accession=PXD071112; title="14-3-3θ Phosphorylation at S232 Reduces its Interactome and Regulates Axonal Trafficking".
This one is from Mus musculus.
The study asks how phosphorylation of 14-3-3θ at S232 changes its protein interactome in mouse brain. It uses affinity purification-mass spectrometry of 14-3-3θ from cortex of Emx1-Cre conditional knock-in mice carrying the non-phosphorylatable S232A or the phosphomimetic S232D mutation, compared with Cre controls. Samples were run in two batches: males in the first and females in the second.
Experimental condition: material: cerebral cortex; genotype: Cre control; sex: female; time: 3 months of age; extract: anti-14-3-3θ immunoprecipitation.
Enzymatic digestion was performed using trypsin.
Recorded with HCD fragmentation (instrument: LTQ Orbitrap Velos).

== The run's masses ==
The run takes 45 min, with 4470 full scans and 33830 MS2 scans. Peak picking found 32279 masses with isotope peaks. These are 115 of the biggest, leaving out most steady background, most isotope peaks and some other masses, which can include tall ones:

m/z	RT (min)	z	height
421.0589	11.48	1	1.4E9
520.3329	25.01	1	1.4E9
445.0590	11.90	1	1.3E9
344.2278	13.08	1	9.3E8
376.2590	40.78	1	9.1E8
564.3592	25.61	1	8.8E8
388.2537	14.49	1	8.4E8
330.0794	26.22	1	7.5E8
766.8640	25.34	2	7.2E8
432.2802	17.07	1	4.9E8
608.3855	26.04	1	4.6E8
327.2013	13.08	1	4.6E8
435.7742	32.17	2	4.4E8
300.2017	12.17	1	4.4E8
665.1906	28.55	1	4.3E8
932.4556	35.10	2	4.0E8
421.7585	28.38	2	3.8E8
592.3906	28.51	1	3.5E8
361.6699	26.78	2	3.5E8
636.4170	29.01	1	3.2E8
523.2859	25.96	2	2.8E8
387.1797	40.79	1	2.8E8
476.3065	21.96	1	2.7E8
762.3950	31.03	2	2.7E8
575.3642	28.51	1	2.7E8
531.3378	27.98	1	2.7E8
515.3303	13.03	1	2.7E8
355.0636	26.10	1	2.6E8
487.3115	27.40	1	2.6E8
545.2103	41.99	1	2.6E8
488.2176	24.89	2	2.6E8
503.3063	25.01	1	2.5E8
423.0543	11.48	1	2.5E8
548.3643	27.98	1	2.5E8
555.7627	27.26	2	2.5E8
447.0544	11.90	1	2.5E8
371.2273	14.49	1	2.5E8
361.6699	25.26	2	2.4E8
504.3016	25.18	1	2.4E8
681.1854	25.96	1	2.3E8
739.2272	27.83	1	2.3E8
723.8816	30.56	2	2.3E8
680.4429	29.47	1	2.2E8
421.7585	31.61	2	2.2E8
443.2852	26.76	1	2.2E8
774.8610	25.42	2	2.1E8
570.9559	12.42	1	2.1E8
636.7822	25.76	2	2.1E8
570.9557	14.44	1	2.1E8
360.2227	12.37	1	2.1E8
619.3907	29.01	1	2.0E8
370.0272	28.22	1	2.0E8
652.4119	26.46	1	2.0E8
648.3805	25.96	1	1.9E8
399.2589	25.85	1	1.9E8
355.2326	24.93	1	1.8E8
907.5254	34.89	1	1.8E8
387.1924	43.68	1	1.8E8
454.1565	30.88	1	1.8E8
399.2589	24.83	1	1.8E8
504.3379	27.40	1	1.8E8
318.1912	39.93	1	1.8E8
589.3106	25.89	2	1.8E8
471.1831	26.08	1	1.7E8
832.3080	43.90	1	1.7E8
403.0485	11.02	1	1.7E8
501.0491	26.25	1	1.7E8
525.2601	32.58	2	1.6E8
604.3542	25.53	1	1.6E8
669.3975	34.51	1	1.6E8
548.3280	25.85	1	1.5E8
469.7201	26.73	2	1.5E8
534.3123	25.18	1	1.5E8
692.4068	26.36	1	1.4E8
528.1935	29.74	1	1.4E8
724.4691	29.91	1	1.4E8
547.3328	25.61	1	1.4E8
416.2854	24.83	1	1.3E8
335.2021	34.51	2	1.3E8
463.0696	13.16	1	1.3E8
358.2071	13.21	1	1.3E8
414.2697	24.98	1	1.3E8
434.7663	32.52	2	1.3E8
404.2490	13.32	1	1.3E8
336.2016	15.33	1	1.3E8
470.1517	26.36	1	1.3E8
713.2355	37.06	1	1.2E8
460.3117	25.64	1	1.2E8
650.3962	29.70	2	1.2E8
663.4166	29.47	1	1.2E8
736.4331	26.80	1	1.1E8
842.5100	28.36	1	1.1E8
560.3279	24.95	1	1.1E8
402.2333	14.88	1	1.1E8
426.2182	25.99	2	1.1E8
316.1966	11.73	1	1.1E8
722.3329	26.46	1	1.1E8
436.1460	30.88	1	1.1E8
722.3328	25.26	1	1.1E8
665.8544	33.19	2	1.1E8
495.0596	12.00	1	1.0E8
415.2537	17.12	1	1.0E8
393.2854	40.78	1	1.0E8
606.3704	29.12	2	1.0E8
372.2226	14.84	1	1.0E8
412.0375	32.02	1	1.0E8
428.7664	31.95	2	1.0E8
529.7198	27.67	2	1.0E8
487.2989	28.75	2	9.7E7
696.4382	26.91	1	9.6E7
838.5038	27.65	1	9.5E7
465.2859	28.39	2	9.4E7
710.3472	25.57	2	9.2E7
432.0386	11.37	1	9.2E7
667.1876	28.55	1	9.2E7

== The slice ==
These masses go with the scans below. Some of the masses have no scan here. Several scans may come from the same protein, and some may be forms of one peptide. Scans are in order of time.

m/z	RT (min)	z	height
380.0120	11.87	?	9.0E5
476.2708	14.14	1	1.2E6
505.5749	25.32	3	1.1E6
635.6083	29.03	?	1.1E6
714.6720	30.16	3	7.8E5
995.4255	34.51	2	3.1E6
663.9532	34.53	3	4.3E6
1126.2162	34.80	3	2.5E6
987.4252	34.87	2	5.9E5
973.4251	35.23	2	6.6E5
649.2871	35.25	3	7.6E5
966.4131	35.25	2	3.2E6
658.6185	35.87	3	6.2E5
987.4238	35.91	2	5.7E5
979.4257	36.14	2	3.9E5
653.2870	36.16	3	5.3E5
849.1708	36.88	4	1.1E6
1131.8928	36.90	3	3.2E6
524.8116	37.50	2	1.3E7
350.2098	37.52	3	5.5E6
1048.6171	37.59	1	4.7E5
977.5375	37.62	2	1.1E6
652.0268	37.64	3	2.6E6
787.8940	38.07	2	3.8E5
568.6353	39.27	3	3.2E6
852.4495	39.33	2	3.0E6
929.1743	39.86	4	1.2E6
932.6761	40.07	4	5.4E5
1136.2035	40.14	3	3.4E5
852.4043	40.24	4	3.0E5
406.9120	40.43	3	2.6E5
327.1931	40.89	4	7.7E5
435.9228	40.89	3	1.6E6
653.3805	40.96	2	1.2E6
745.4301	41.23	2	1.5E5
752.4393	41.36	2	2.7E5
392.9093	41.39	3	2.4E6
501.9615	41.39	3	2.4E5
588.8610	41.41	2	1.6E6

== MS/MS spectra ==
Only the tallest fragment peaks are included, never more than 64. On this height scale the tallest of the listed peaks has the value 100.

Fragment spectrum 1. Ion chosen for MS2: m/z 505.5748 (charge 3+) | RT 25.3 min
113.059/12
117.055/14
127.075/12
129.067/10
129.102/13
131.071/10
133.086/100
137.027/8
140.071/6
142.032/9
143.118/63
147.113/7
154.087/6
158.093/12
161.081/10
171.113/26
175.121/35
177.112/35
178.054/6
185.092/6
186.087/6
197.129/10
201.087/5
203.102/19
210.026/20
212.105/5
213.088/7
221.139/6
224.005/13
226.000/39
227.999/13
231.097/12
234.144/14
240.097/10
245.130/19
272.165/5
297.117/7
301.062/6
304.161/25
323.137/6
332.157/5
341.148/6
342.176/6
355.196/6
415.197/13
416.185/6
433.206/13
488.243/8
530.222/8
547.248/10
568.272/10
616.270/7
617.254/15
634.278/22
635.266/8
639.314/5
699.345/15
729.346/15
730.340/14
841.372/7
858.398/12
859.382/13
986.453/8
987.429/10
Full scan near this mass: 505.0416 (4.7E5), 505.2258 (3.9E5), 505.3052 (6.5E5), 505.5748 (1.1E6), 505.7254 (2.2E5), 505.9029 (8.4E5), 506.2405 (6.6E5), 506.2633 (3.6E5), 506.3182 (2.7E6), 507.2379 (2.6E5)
What each peak is:
143.118 → a_2
158.093 → y_1-NH3
171.113 → b_2
175.121 → y_1
240.097 → int(GAE(-h2o))
272.165 → b_3
304.161 → y_2
415.197 → y_3-H2O
416.185 → y_3-NH3
433.206 → y_3
530.222 → y_4-NH3
547.248 → y_4
568.272 → b_6-H2O
616.270 → y_5-H2O
617.254 → y_5-NH3
634.278 → y_5
639.314 → b_7-H2O
729.346 → y_6-H2O
730.340 → y_6-NH3
841.372 → y_7-NH3
858.398 → y_7
986.453 → y_9
First choice: AVTEQGAE(-h2o)LSNEER (uncertain, 45%); AVTE(-h2o)QGAELSNEER (outside chance, 15%); AVT(-h2o)EQGAELSNEER (outside chance, 5%); AVTEQGAELS(-h2o)NEER (outside chance, 5%)

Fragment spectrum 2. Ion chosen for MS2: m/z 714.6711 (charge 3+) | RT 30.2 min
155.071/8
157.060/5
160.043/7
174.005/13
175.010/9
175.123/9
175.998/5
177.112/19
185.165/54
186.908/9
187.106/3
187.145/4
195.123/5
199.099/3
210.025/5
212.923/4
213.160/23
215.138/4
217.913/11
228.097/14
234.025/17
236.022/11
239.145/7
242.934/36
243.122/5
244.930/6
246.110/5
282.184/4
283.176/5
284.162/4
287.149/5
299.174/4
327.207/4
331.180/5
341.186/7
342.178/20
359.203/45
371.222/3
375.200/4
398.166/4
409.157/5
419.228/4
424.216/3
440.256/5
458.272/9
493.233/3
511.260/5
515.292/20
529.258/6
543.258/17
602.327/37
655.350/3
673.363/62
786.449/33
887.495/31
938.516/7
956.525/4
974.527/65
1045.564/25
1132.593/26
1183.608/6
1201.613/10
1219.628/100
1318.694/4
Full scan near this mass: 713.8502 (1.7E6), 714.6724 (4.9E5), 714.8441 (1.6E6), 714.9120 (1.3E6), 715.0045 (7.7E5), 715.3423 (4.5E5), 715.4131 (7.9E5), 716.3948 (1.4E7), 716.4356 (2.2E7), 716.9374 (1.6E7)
What each peak is:
228.097 → int(SAS-H2O)
246.110 → int(SAS)
655.350 → b_6-H2O
673.363 → b_6
786.449 → b_7
887.495 → b_8
956.525 → b_9-H2O
974.527 → b_9
1045.564 → b_10
1132.593 → b_11
First choice: SRIQTSLTSASLGSADENSM(ox)A (probable, 90%)

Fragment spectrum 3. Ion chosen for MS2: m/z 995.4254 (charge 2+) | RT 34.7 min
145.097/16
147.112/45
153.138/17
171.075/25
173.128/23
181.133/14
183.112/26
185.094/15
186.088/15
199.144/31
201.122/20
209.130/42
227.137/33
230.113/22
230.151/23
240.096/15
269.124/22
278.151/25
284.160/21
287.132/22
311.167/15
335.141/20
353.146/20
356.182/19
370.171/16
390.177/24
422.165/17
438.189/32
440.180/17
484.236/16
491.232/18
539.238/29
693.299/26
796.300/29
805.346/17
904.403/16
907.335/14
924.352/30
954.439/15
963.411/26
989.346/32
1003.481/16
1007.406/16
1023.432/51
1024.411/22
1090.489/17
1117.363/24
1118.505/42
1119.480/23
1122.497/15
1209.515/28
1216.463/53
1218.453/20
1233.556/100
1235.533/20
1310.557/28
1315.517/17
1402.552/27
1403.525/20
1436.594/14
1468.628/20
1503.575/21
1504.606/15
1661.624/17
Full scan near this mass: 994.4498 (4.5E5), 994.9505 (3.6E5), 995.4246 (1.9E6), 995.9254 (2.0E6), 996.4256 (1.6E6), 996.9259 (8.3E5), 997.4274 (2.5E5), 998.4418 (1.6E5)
What each peak is:
147.112 → y_1
199.144 → a_2
209.130 → b_2-H2O
227.137 → b_2
278.151 → y_2
356.182 → b_3
438.189 → y_3
484.236 → b_4
539.238 → y_4
693.299 → y_6-CH4SO
1003.481 → b_8
1118.505 → b_9
1233.556 → b_10
First choice: (ac)-LAEQAERYDDM(ox)ATC(cam)MK (probable, 90%)

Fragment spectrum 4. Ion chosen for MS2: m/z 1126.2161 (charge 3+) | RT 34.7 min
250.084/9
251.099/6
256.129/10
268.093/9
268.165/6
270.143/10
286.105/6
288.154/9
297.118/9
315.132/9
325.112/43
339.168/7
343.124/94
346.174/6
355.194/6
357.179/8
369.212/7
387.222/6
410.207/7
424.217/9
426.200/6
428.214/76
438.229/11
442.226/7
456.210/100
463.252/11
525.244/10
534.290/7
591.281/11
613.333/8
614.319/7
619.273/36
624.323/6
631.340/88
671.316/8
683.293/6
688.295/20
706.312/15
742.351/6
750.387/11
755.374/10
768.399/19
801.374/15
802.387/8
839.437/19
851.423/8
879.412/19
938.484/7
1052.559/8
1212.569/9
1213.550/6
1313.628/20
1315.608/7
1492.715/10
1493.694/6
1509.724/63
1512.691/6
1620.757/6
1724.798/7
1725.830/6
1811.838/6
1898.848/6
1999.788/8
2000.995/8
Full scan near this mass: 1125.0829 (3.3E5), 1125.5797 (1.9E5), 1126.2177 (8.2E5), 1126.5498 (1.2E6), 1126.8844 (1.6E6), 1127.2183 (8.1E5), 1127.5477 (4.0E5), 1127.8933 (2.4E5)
What each peak is:
268.093 → b_3-H2O
270.143 → int(PAT)
286.105 → b_3
288.154 → int(SLS)
315.132 → a_4
325.112 → b_4-H2O
343.124 → b_4
387.222 → int(LSSV)
428.214 → a_5
456.210 → b_5
463.252 → y_4
534.290 → y_5
591.281 → a_6
613.333 → y_6-H2O
614.319 → y_6-NH3
619.273 → b_6
631.340 → y_6
671.316 → int(PVTC(cam)NV)
688.295 → b_7-H2O
706.312 → b_7
750.387 → y_7-H2O
755.374 → y_14 2+
768.399 → y_7
801.374 → b_8-H2O
839.437 → y_8
1052.559 → y_10
1212.569 → y_11
1313.628 → y_12
1492.715 → y_14-NH3
First choice: (pyro)-QSSGLYSLSSVVSVTSSSQPVTC(cam)NVAHPATNTK (probable, 90%)

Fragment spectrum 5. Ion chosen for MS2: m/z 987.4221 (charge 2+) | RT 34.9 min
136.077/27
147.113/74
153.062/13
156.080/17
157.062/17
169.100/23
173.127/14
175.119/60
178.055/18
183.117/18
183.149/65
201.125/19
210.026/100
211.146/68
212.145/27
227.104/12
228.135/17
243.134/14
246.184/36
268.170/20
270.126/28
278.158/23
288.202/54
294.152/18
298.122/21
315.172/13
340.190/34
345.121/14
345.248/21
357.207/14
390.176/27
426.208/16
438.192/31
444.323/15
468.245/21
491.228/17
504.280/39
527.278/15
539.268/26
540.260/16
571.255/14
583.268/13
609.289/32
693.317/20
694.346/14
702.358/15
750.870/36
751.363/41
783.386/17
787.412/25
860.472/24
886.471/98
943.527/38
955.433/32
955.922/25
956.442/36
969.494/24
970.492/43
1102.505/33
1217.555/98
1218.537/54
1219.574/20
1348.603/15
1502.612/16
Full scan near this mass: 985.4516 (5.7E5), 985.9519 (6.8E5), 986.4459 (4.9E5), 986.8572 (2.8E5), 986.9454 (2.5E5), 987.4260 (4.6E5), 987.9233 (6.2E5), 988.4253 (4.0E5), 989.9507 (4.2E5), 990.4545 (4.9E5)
Relative to scan 3, this peptide measures about 16.01 Da lighter. Recurring here: that scan's y_1, y_2 and y_3. Moved by the same mass: scan 3's b_9 to 1102.505, b_10 to 1217.555.
What each peak is:
136.077 → imm. Y
147.113 → y_1
183.149 → a_2
211.146 → b_2
278.158 → y_2
340.190 → b_3
438.192 → y_3
468.245 → b_4
609.289 → b_10 2+
693.317 → y_6-CH4SO
955.433 → precursor-CH4SO 2+
969.494 → b_8-H2O
1102.505 → b_9
1217.555 → b_10
First choice: (+26)-LAEQAERYDDM(ox)ATC(cam)MK (favoured, 70%); (+26)-LAEQAERYDDMATC(cam)M(ox)K (outside chance, 20%)

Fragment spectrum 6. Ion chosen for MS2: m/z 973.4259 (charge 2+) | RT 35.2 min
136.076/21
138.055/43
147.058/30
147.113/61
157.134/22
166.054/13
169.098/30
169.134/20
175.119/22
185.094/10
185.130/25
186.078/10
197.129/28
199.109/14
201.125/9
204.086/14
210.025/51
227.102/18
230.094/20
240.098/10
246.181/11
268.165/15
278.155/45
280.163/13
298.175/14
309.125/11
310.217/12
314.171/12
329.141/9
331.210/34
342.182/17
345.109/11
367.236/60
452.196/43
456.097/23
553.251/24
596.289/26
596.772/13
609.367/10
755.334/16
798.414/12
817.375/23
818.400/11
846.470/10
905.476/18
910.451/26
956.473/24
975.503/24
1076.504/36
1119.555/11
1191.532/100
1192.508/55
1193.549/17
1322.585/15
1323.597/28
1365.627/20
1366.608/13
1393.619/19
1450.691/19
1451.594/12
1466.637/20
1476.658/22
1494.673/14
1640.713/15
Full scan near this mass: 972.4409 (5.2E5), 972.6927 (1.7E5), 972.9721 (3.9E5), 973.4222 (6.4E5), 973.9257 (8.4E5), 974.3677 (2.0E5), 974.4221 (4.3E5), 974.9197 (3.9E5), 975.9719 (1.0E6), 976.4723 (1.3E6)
What each peak is:
136.076 → imm. Y
147.113 → y_1
157.134 → a_2
185.130 → b_2
278.155 → y_2
314.171 → b_3
452.196 → y_3
553.251 → y_4
755.334 → y_6
798.414 → b_7
1076.504 → b_9
1191.532 → b_10
1322.585 → b_11
1393.619 → b_12
1476.658 → b_13-H2O
1494.673 → b_13
First choice: LAEQAERYDDMATC(pam)MK (probable, 90%)

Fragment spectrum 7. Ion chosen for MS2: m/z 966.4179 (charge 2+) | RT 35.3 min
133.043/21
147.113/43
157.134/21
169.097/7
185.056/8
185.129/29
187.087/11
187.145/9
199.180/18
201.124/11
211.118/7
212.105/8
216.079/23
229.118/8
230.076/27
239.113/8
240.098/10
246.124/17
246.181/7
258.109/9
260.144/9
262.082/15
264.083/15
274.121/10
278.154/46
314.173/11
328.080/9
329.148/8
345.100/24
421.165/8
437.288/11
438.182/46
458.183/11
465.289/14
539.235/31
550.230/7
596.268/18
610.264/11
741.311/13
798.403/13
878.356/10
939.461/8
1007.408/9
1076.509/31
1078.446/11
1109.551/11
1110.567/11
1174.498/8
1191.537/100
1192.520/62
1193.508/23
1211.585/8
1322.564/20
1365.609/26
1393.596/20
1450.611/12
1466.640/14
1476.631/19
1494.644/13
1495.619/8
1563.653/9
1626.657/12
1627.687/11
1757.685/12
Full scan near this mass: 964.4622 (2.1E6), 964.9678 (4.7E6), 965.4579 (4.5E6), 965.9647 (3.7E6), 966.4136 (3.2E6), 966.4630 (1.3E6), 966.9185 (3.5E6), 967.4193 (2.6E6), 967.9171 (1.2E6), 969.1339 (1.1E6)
Relative to scan 6, this peptide measures about 14.02 Da lighter. The peaks in common include that scan's b_7, b_9, b_10, b_11, b_12, b_13, y_1 and y_2. Shifted by that mass: that scan's y_3 to 438.182, y_4 to 539.235, y_6 to 741.311.
What each peak is:
133.043 → imm. C(cam)
147.113 → y_1
157.134 → a_2
185.129 → b_2
240.098 → int(EQ-H2O)
258.109 → int(EQ)
260.144 → y_2-H2O
278.154 → y_2
314.173 → b_3
329.148 → int(AEQ)
421.165 → y_3-NH3
438.182 → y_3
539.235 → y_4
550.230 → int(RYDD)
596.268 → b_10 2+
610.264 → y_5
741.311 → y_6
798.403 → b_7
1076.509 → b_9
1174.498 → b_10-NH3
1191.537 → b_10
1322.564 → b_11
1365.609 → a_12
1393.596 → b_12
1476.631 → b_13-H2O
1494.644 → b_13
First choice: LAEQAERYDDMATC(cam)MK (secure, 99%)

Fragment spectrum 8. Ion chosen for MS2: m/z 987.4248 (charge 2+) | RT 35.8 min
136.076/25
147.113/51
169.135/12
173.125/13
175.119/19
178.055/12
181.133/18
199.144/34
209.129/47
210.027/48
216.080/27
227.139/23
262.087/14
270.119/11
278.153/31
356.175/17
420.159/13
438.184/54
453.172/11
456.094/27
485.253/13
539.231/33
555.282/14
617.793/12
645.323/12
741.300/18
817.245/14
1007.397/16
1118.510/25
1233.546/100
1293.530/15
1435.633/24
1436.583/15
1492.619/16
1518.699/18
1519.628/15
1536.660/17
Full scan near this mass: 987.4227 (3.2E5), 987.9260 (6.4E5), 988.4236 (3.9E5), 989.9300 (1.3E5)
Against scan 3, this peptide measures about 16.00 Da lighter. The peaks in common include that scan's b_2, b_3, b_9, b_10, y_1, y_2, y_3 and y_4.
What each peak is:
136.076 → imm. Y
147.113 → y_1
199.144 → a_2
209.129 → b_2-H2O
227.139 → b_2
262.087 → int(TC(cam))
278.153 → y_2
356.175 → b_3
438.184 → y_3
539.231 → y_4
555.282 → b_5
741.300 → y_6
1118.510 → b_9
1233.546 → b_10
1435.633 → b_12
1519.628 → b_13-NH3
1536.660 → b_13
First choice: (ac)-LAEQAERYDDMATC(cam)MK (probable, 85%)

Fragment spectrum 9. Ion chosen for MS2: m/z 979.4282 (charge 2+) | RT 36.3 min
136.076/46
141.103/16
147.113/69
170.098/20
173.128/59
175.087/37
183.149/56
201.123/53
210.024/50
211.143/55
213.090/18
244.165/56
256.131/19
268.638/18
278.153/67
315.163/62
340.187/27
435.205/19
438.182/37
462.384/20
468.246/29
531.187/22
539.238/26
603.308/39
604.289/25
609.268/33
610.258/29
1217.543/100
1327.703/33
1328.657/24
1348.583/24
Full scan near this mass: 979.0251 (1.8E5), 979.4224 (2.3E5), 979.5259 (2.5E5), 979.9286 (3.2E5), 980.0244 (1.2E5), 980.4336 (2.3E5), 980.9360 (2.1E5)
Against scan 7, this peptide measures about 26.02 Da heavier. Recurring here: that scan's y_1, y_2, y_3 and y_4. Moved by the same mass, divided by the ion's charge: that scan's b_2 to 211.143, b_3 to 340.187, b_10 to 1217.543, b_10 2+ to 609.268, b_11 to 1348.583.
What each peak is:
136.076 → imm. Y
147.113 → y_1
183.149 → a_2
211.143 → b_2
278.153 → y_2
340.187 → b_3
438.182 → y_3
468.246 → b_4
539.238 → y_4
609.268 → b_10 2+
1217.543 → b_10
1348.583 → b_11
First choice: (+26)-LAEQAERYDDMATC(cam)MK (probable, 85%)

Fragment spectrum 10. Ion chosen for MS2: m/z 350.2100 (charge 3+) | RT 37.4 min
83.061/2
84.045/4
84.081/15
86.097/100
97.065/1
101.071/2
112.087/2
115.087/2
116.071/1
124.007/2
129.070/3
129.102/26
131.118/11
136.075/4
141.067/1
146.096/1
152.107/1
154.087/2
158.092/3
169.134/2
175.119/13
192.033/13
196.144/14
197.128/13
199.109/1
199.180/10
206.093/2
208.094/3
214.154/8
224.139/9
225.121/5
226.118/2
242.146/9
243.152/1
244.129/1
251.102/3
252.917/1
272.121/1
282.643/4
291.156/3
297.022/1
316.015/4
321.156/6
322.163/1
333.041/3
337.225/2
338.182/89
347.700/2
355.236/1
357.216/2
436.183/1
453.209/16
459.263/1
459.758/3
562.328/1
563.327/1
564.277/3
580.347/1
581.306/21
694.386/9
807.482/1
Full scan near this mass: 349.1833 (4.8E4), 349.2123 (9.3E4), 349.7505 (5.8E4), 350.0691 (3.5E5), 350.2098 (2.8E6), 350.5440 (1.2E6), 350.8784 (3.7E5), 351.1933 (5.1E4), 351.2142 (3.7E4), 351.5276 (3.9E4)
What each peak is:
84.045 → imm. Q-NH3
84.081 → imm. K-NH3
86.097 → imm. L/I
101.071 → imm. Q
112.087 → imm. R-NH3
136.075 → imm. Y
158.092 → y_1-NH3
175.119 → y_1
214.154 → a_2
224.139 → b_2-H2O
225.121 → b_2-NH3
242.146 → b_2
244.129 → int(KD)
282.643 → y_4-NH3 2+
291.156 → y_4 2+
321.156 → y_2-NH3
337.225 → b_3-H2O
338.182 → y_2
347.700 → y_5 2+
355.236 → b_3
357.216 → int(IKD)
436.183 → y_3-NH3
453.209 → y_3
459.263 → y_7-H2O 2+
459.758 → y_7-NH3 2+
564.277 → y_4-NH3
581.306 → y_4
694.386 → y_5
807.482 → y_6
First choice: LQLIKDYR (secure, 99%)

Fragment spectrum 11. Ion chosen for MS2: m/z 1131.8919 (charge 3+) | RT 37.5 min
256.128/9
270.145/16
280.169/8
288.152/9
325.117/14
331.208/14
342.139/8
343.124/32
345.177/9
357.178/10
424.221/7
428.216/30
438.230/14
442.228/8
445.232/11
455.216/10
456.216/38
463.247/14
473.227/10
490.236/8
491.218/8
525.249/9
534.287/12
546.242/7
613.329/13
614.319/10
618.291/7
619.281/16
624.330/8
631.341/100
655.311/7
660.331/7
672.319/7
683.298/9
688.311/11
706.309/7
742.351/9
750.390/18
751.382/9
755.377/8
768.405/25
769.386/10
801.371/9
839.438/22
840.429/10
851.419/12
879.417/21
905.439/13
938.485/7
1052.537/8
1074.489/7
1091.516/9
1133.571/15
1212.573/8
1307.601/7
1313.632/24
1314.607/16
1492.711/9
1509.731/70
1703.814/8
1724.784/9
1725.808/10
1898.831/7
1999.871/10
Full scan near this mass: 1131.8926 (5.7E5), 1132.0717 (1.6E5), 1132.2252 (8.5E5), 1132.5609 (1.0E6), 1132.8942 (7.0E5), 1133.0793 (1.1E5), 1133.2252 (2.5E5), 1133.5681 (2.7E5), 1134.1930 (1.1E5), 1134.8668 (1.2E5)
Relative to scan 4, the neutral mass is about 17.03 Da heavier. Recurring here: scan 4's y_5, y_6, y_7, y_8, y_10, y_11, y_12 and y_14 2+. Moved by the same mass: scan 4's b_5 to 473.227.
What each peak is:
270.145 → int(PAT)
288.152 → int(SLS)
342.139 → b_4-H2O
343.124 → b_4-NH3
345.177 → y_3-NH3
445.232 → y_4-H2O
456.216 → b_5-NH3
463.247 → y_4
473.227 → b_5
534.287 → y_5
613.329 → y_6-H2O
614.319 → y_6-NH3
618.291 → b_6-H2O
619.281 → b_6-NH3
631.341 → y_6
706.309 → b_7-NH3
750.390 → y_7-H2O
751.382 → y_7-NH3
755.377 → y_14 2+
768.405 → y_7
839.438 → y_8
905.439 → b_9-H2O
1052.537 → y_10
1091.516 → b_11-H2O
1212.573 → y_11
1313.632 → y_12
1492.711 → y_14-NH3
1509.731 → y_14
First choice: QSSGLYSLSSVVSVTSSSQPVTC(cam)NVAHPATNTK (probable, 90%)

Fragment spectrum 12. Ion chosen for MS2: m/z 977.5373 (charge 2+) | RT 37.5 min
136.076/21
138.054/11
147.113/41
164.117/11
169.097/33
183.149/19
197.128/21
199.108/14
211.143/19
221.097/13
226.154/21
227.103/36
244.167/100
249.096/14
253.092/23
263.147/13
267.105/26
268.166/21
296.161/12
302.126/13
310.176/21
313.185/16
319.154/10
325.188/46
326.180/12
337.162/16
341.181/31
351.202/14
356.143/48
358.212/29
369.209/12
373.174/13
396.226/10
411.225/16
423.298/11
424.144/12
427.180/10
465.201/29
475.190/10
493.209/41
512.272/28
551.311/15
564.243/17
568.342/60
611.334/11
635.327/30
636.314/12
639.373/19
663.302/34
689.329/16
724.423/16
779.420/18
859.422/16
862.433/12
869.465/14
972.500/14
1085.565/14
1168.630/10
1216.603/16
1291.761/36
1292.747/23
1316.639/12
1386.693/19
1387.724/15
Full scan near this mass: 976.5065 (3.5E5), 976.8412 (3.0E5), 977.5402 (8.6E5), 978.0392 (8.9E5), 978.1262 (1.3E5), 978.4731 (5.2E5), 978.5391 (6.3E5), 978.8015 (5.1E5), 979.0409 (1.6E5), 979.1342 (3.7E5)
What each peak is:
147.113 → y_1
226.154 → y_2-H2O
244.167 → y_2
268.166 → b_3
341.181 → y_3-NH3
356.143 → int(PEE)
358.212 → y_3
427.180 → int(APEE)
551.311 → y_5-NH3
568.342 → y_5
639.373 → y_6
663.302 → b_6
779.420 → y_14 2+
859.422 → b_8
869.465 → y_8
972.500 → b_9
1168.630 → b_11-H2O
1291.761 → y_12
1386.693 → b_13
First choice: VAPEEHPVLLTEAPLNPK (secure, 99%)

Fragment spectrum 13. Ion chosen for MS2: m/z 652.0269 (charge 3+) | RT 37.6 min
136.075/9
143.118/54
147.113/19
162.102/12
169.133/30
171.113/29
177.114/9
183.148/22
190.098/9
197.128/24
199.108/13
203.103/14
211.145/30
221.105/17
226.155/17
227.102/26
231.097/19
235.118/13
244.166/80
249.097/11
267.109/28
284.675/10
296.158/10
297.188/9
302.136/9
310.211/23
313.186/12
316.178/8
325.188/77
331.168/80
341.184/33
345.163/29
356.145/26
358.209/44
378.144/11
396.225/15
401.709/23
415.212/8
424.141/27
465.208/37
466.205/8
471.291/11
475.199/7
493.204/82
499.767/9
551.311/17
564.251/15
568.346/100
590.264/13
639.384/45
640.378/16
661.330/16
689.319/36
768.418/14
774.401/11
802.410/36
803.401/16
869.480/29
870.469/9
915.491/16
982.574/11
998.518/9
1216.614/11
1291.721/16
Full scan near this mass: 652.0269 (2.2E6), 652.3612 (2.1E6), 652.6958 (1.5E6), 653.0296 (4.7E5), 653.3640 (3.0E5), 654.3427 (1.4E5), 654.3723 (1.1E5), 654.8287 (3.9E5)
What each peak is:
143.118 → a_2
147.113 → y_1
171.113 → b_2
226.155 → y_2-H2O
244.166 → y_2
284.675 → y_5 2+
302.136 → int(TEA)
325.188 → int(PLN)
341.184 → y_3-NH3
358.209 → y_3
396.225 → int(APLN)
471.291 → y_4
568.346 → y_5
639.384 → y_6
768.418 → y_7
869.480 → y_8
First choice: VAPDEHPILLTEAPLNPK (favoured, 65%); VAPEEHPVLLTEAPLNPK (outside chance, 20%)

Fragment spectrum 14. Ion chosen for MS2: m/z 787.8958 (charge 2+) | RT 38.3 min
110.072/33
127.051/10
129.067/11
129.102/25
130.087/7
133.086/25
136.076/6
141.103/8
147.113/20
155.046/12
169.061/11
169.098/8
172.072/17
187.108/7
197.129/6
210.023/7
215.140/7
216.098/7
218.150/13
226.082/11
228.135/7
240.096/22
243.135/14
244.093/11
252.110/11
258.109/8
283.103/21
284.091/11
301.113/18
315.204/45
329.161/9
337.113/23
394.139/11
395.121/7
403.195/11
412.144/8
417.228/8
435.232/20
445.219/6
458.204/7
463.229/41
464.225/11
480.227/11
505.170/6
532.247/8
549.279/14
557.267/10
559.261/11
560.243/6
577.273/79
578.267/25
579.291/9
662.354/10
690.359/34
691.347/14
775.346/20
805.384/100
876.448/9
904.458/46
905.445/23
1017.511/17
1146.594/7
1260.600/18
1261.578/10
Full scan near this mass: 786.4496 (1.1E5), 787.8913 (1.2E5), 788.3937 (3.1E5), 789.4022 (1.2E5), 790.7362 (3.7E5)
What each peak is:
129.102 → y_1-H2O
130.087 → y_1-NH3
147.113 → y_1
218.150 → y_2
315.204 → y_3
329.161 → b_3
458.204 → b_4
557.267 → b_5
775.346 → b_6
1260.600 → b_10
First choice: RGDEVW(diox)IEKDPAK (uncertain, 40%)

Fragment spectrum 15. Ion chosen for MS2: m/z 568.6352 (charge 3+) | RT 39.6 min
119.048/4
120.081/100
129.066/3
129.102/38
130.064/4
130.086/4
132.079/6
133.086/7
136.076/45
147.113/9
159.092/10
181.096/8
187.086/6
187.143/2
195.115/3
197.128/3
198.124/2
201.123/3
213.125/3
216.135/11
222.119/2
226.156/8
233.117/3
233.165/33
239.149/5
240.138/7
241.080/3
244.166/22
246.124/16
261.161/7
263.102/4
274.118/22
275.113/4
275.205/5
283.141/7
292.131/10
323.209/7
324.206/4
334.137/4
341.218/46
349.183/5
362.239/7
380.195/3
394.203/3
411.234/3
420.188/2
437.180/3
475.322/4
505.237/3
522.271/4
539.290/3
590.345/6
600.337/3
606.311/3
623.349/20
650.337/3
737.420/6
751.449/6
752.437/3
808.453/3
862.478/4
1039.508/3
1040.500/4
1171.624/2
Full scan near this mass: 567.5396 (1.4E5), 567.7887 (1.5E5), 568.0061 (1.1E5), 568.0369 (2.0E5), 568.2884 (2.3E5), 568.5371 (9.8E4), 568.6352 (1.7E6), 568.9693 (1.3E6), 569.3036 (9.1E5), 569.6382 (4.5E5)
What each peak is:
129.102 → y_1-H2O
130.086 → y_1-NH3
136.076 → imm. Y
147.113 → y_1
159.092 → imm. W
226.156 → y_2-H2O
244.166 → y_2
283.141 → int(PGQ)
323.209 → y_3-H2O
341.218 → y_3
380.195 → int(PGQP)
411.234 → int(QKPG)
420.188 → int(YQQ)
623.349 → y_6
751.449 → y_7
862.478 → y_8-NH3
First choice: YLAWYQQKPGQPPK (probable, 90%)

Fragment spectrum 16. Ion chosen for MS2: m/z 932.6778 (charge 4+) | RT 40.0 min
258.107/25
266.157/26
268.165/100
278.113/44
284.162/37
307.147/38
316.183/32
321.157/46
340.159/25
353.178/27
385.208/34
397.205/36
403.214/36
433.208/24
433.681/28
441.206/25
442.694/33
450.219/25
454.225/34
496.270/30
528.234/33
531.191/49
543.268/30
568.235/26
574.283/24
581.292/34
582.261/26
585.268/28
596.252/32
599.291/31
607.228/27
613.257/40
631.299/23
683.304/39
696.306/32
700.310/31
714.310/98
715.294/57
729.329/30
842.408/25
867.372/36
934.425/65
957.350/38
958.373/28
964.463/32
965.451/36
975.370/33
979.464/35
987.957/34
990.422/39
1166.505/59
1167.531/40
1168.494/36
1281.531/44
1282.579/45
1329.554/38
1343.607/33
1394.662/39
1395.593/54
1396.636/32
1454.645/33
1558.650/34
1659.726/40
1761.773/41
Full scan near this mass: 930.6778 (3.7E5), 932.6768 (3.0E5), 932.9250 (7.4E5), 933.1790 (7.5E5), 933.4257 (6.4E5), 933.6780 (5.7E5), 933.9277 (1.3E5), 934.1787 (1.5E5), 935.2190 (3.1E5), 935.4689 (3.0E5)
What each peak is:
316.183 → int(TLT)
321.157 → y_2
340.159 → int(PQN)
403.214 → int(STLT)
441.206 → b_4
528.234 → b_5
568.235 → y_4-NH3
582.261 → b_6-NH3
585.268 → y_4
613.257 → int(PQNSAD)
696.306 → b_7-H2O
714.310 → b_7
842.408 → y_6
957.350 → b_9-H2O
958.373 → b_9-NH3
975.370 → b_9
979.464 → y_7
987.957 → y_16 2+
1343.607 → y_10
1454.645 → y_11-NH3
1659.726 → y_13
First choice: TPQNSADC(cam)TYNLSSTLTLTSTQYNSHKEYTC(pam)K (uncertain, 40%)

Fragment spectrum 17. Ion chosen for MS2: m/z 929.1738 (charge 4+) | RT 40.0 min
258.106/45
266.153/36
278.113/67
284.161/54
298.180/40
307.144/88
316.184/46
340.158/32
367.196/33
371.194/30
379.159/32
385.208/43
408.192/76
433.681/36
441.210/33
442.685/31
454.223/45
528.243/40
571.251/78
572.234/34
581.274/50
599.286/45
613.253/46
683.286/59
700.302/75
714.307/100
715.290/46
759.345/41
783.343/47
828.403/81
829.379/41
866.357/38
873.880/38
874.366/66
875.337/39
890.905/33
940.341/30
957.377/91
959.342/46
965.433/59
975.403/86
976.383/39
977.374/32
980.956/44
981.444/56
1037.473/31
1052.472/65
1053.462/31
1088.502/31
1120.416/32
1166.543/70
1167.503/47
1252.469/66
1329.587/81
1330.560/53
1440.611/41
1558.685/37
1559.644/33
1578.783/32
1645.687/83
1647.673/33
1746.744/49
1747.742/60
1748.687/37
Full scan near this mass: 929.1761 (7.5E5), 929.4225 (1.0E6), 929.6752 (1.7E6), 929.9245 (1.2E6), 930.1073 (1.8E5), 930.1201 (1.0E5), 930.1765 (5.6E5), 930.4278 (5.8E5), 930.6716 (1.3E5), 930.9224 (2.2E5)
What each peak is:
278.113 → int(YN)
307.144 → y_2
379.159 → int(TYN)
408.192 → y_3
441.210 → b_4
528.243 → b_5
571.251 → y_4
581.274 → b_6-H2O
599.286 → b_6
700.302 → y_5
714.307 → b_7
828.403 → y_6
873.880 → y_14 2+
957.377 → b_9-H2O
965.433 → y_7
975.403 → b_9
980.956 → y_16 2+
1052.472 → y_8
1120.416 → b_10-H2O
1166.543 → y_9
1252.469 → b_11
1329.587 → y_10
1440.611 → y_11-NH3
1558.685 → y_12
1746.744 → y_14
1747.742 → y_14 iso1
First choice: TPQNSADC(cam)TYNLSSTLTLTSTQYNSHKEYTC(cam)K (secure, 99%)

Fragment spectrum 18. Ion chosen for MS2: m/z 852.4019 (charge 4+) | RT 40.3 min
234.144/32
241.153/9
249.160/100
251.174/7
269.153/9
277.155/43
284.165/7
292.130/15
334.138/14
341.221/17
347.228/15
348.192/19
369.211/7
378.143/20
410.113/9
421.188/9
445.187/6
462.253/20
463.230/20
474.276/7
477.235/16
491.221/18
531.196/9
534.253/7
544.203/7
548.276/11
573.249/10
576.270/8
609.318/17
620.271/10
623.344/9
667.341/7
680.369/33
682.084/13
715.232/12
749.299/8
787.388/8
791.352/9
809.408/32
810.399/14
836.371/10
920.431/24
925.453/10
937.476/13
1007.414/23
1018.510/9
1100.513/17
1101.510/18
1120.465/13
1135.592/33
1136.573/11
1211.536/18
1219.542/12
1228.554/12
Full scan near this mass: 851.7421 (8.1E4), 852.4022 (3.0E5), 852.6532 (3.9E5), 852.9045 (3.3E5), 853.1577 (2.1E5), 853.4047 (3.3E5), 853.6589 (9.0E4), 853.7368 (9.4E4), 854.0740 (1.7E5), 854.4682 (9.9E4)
What each peak is:
234.144 → y_2
249.160 → a_2
277.155 → b_2
292.130 → int(YQ)
334.138 → int(AFD)
347.228 → y_3
348.192 → b_3
462.253 → y_4
477.235 → b_4
609.318 → y_5
680.369 → y_6
809.408 → y_7
920.431 → y_8-NH3
925.453 → b_16 2+
937.476 → y_8
1100.513 → y_9
1101.510 → y_9 iso1
1211.536 → y_11-NH3
First choice: YLAEVAC(cam)GDDRKQTIENSQGAYQEAFDISK (probable, 90%)

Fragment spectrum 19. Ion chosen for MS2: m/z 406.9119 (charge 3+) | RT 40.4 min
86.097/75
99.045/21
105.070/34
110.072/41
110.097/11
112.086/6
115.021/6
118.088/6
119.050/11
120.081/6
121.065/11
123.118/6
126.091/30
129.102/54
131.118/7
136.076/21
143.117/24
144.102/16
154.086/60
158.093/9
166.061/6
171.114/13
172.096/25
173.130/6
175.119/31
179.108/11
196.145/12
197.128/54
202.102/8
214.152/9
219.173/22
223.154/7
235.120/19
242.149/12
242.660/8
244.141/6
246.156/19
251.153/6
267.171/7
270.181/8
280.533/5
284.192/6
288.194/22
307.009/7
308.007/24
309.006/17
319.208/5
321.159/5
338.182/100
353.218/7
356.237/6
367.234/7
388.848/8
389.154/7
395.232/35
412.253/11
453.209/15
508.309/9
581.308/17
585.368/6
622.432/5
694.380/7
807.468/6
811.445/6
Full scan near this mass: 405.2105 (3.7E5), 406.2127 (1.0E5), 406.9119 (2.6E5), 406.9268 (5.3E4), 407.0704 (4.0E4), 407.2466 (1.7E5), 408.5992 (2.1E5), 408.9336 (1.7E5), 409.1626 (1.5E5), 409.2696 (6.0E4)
Against scan 10, this peptide measures about 170.11 Da heavier. Recurring here: that scan's y_1, y_2, y_3, y_4, y_5 and y_6. Moved by the same mass: scan 10's b_2 to 412.253 (b_3 here).
What each peak is:
86.097 → imm. L/I
112.086 → imm. R-NH3
136.076 → imm. Y
143.117 → a_1
158.093 → y_1-NH3
171.114 → b_1
175.119 → y_1
267.171 → b_2-NH3
284.192 → b_2
321.159 → y_2-NH3
338.182 → y_2
395.232 → b_3-NH3
412.253 → b_3
453.209 → y_3
508.309 → b_4-NH3
581.308 → y_4
694.380 → y_5
807.468 → y_6
First choice: (ac)-KLQLIKDYR (favoured, 80%)

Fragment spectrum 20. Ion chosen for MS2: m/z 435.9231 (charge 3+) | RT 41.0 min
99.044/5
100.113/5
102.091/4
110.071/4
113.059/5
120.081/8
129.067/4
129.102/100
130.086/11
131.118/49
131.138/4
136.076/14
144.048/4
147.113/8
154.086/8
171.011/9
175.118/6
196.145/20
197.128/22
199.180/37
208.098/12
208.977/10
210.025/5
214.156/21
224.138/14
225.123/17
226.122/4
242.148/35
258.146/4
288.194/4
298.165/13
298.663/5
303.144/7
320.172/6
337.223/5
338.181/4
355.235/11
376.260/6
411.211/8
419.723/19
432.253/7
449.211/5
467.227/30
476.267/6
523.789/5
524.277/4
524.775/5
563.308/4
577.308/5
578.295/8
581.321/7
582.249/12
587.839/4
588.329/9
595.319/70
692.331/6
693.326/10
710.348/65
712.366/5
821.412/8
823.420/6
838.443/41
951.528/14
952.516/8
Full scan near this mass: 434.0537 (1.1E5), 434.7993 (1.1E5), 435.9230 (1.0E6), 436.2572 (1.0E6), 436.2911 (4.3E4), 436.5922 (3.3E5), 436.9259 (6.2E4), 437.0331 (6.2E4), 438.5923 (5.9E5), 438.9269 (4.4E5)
Compared with scan 10, this peptide measures about 257.14 Da heavier. Shared peaks include scan 10's b_2 and b_3. Shifted by that mass, divided by the ion's charge: that scan's y_1 to 432.253 (y_3 here), y_2 to 595.319 (y_4 here), y_3 to 710.348 (y_5 here), y_4 to 838.443 (y_6 here), y_4 2+ to 419.723 (y_6 2+ here).
What each peak is:
129.102 → y_1-H2O
130.086 → y_1-NH3
136.076 → imm. Y
147.113 → y_1
214.156 → a_2
224.138 → b_2-H2O
225.123 → b_2-NH3
242.148 → b_2
258.146 → y_2-H2O
298.165 → y_4 2+
320.172 → int(YR)
337.223 → b_3-H2O
355.235 → b_3
411.211 → y_6-NH3 2+
419.723 → y_6 2+
432.253 → y_3
476.267 → y_7 2+
577.308 → y_4-H2O
578.295 → y_4-NH3
587.839 → y_9-H2O 2+
588.329 → y_9-NH3 2+
595.319 → y_4
692.331 → y_5-H2O
693.326 → y_5-NH3
710.348 → y_5
821.412 → y_6-NH3
838.443 → y_6
951.528 → y_7
First choice: LQLIKDYREK (secure, 98%)

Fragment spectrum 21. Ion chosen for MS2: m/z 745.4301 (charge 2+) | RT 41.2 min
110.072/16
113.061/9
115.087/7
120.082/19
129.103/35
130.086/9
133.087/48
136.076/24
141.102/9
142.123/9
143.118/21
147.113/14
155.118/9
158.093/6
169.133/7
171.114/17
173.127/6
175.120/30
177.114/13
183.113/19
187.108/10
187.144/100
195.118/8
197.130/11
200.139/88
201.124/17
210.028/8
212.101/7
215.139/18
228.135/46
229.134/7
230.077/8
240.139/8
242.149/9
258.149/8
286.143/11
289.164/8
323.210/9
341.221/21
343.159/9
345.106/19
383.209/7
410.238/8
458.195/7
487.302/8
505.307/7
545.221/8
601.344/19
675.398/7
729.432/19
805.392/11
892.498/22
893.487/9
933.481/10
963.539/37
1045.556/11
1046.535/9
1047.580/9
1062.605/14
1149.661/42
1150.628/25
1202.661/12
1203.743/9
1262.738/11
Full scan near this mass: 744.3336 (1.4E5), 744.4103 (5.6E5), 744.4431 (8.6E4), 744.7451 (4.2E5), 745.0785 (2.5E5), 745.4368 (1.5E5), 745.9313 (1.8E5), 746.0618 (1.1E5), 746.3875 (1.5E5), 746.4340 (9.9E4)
What each peak is:
136.076 → imm. Y
158.093 → y_1-NH3
175.120 → y_1
200.139 → a_2
228.135 → b_2
289.164 → y_3
323.210 → b_3-H2O
341.221 → b_3
410.238 → b_4-H2O
487.302 → y_5
601.344 → y_6
729.432 → y_7
892.498 → y_8
963.539 → y_9
1062.605 → y_10
1262.738 → y_12
First choice: NLLSVAYKNVVGGR (secure, 99%)

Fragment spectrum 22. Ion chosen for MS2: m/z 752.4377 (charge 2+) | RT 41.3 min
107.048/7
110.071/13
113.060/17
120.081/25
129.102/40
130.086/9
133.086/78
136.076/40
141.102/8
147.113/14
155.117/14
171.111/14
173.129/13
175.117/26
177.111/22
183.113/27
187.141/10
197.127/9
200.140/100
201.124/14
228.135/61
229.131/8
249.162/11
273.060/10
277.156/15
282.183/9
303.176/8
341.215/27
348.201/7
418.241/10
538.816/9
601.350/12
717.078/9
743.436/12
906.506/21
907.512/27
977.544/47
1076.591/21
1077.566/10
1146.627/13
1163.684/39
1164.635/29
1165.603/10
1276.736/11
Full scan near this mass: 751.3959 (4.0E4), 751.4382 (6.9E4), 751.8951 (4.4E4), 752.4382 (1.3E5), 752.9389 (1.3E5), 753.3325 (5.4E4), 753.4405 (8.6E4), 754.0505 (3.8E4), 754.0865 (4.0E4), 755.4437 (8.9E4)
What each peak is:
136.076 → imm. Y
171.111 → int(VA)
173.129 → int(LS-CO)
175.117 → y_1
183.113 → int(LS-H2O)
200.140 → a_2
201.124 → int(LS)
228.135 → b_2
229.131 → y_2-NH3
303.176 → y_3
341.215 → b_3
538.816 → y_10 2+
601.350 → b_11 2+
743.436 → precursor-H2O 2+
906.506 → y_8
977.544 → y_9
1146.627 → y_11-NH3
1276.736 → y_12
First choice: NLLSVAYKNVVGAR (probable, 85%)

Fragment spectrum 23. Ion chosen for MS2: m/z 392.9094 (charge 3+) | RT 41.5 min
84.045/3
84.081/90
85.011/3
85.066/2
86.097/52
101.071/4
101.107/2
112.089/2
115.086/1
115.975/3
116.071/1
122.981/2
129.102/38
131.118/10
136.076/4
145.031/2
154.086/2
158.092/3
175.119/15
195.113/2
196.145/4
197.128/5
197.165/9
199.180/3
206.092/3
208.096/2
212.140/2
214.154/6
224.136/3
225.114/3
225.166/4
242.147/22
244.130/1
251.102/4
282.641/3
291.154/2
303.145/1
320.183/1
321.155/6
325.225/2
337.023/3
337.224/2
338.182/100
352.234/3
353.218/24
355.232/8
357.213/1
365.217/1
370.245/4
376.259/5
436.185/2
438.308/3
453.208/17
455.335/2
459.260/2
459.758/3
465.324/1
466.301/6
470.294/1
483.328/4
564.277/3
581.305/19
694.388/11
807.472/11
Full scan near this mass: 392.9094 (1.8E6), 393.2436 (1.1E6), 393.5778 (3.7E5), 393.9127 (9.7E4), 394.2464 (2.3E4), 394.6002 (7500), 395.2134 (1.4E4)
Relative to scan 10, the neutral mass is about 128.10 Da heavier. Recurring here: that scan's y_1, y_2, y_3, y_4, y_4 2+, y_5 and y_6. Shifted by that mass: that scan's b_2 to 370.245 (b_3 here), b_3 to 483.328 (b_4 here).
What each peak is:
84.045 → imm. Q-NH3
84.081 → imm. K-NH3
86.097 → imm. L/I
101.071 → imm. Q
101.107 → a_1
136.076 → imm. Y
158.092 → y_1-NH3
175.119 → y_1
244.130 → int(KD)
282.641 → y_4-NH3 2+
291.154 → y_4 2+
321.155 → y_2-NH3
338.182 → y_2
352.234 → b_3-H2O
353.218 → b_3-NH3
355.232 → int(LQL)
357.213 → int(IKD)
370.245 → b_3
436.185 → y_3-NH3
453.208 → y_3
455.335 → a_4
459.260 → y_7-H2O 2+
459.758 → y_7-NH3 2+
466.301 → b_4-NH3
470.294 → int(LIKD)
483.328 → b_4
564.277 → y_4-NH3
581.305 → y_4
694.388 → y_5
807.472 → y_6
First choice: KLQLIKDYR (secure, 99%)

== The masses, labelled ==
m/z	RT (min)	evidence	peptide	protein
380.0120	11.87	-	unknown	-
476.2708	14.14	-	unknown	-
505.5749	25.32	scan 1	AVTEQGAE(-h2o)LSNEER (only a guess)	Ywhaq, if the peptide is right
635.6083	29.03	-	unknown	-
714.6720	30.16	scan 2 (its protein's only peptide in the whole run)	SRIQTSLTSASLGSADENSM(ox)A	Tsc2 (rests on one peptide)
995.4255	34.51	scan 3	(ac)-LAEQAERYDDM(ox)ATC(cam)MK	Ywhaq
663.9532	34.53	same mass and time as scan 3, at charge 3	(ac)-LAEQAERYDDM(ox)ATC(cam)MK	Ywhaq
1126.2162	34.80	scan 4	(pyro)-QSSGLYSLSSVVSVTSSSQPVTC(cam)NVAHPATNTK	-
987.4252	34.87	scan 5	(+26)-LAEQAERYDDM(ox)ATC(cam)MK (site uncertain)	Ywhaq
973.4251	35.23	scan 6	LAEQAERYDDMATC(pam)MK	Ywhaq
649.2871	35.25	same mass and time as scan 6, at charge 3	LAEQAERYDDMATC(pam)MK	Ywhaq
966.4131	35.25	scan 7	LAEQAERYDDMATC(cam)MK	Ywhaq
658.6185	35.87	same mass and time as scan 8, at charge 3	(ac)-LAEQAERYDDMATC(cam)MK	Ywhaq
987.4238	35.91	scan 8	(ac)-LAEQAERYDDMATC(cam)MK	Ywhaq
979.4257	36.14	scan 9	(+26)-LAEQAERYDDMATC(cam)MK	Ywhaq
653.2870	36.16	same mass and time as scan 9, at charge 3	(+26)-LAEQAERYDDMATC(cam)MK	Ywhaq
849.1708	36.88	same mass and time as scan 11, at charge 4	QSSGLYSLSSVVSVTSSSQPVTC(cam)NVAHPATNTK	-
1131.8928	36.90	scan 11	QSSGLYSLSSVVSVTSSSQPVTC(cam)NVAHPATNTK	-
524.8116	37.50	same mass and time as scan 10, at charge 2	LQLIKDYR	Ywhaq
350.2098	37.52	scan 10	LQLIKDYR	Ywhaq
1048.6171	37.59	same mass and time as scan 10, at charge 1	LQLIKDYR	Ywhaq
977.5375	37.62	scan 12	VAPEEHPVLLTEAPLNPK	Actg1 (or a close relative)
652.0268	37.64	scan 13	VAPDEHPILLTEAPLNPK (uncertain)	-
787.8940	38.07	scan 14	RGDEVW(diox)IEKDPAK (only a guess)	C1qa, if the peptide is right
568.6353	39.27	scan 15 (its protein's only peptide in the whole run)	YLAWYQQKPGQPPK	a variant or close relative of MAb 44B1 light chain (A0A0E4B213) (rests on one peptide)
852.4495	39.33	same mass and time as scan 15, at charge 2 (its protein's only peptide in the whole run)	YLAWYQQKPGQPPK	a variant or close relative of MAb 44B1 light chain (A0A0E4B213) (rests on one peptide)
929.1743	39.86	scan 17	TPQNSADC(cam)TYNLSSTLTLTSTQYNSHKEYTC(cam)K	-
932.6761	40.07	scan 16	TPQNSADC(cam)TYNLSSTLTLTSTQYNSHKEYTC(pam)K (only a guess)	-
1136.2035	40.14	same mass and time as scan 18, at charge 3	YLAEVAC(cam)GDDRKQTIENSQGAYQEAFDISK	Ywhaq
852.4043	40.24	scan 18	YLAEVAC(cam)GDDRKQTIENSQGAYQEAFDISK	Ywhaq
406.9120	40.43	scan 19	(ac)-KLQLIKDYR (uncertain)	Ywhaq, if the peptide is right
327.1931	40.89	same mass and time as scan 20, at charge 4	LQLIKDYREK	Ywhaq
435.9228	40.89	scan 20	LQLIKDYREK	Ywhaq
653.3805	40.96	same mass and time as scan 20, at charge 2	LQLIKDYREK	Ywhaq
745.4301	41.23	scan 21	NLLSVAYKNVVGGR	Ywhaq
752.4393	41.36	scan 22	NLLSVAYKNVVGAR	Ywhaz (or a close relative)
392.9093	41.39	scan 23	KLQLIKDYR	Ywhaq
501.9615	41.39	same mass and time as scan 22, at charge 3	NLLSVAYKNVVGAR	Ywhaz (or a close relative)
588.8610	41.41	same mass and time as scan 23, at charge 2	KLQLIKDYR	Ywhaq

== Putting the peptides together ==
- Scans 3, 5, 6, 7, 8, 9, 10, 18, 20, 21 and 23: 6 peptides of 14-3-3 protein theta (Ywhaq, P68254). These scans cover residues 12-27, 42-55, 75-85 and 128-157 of its 245 residues. Scans 1 and 19 may belong here too.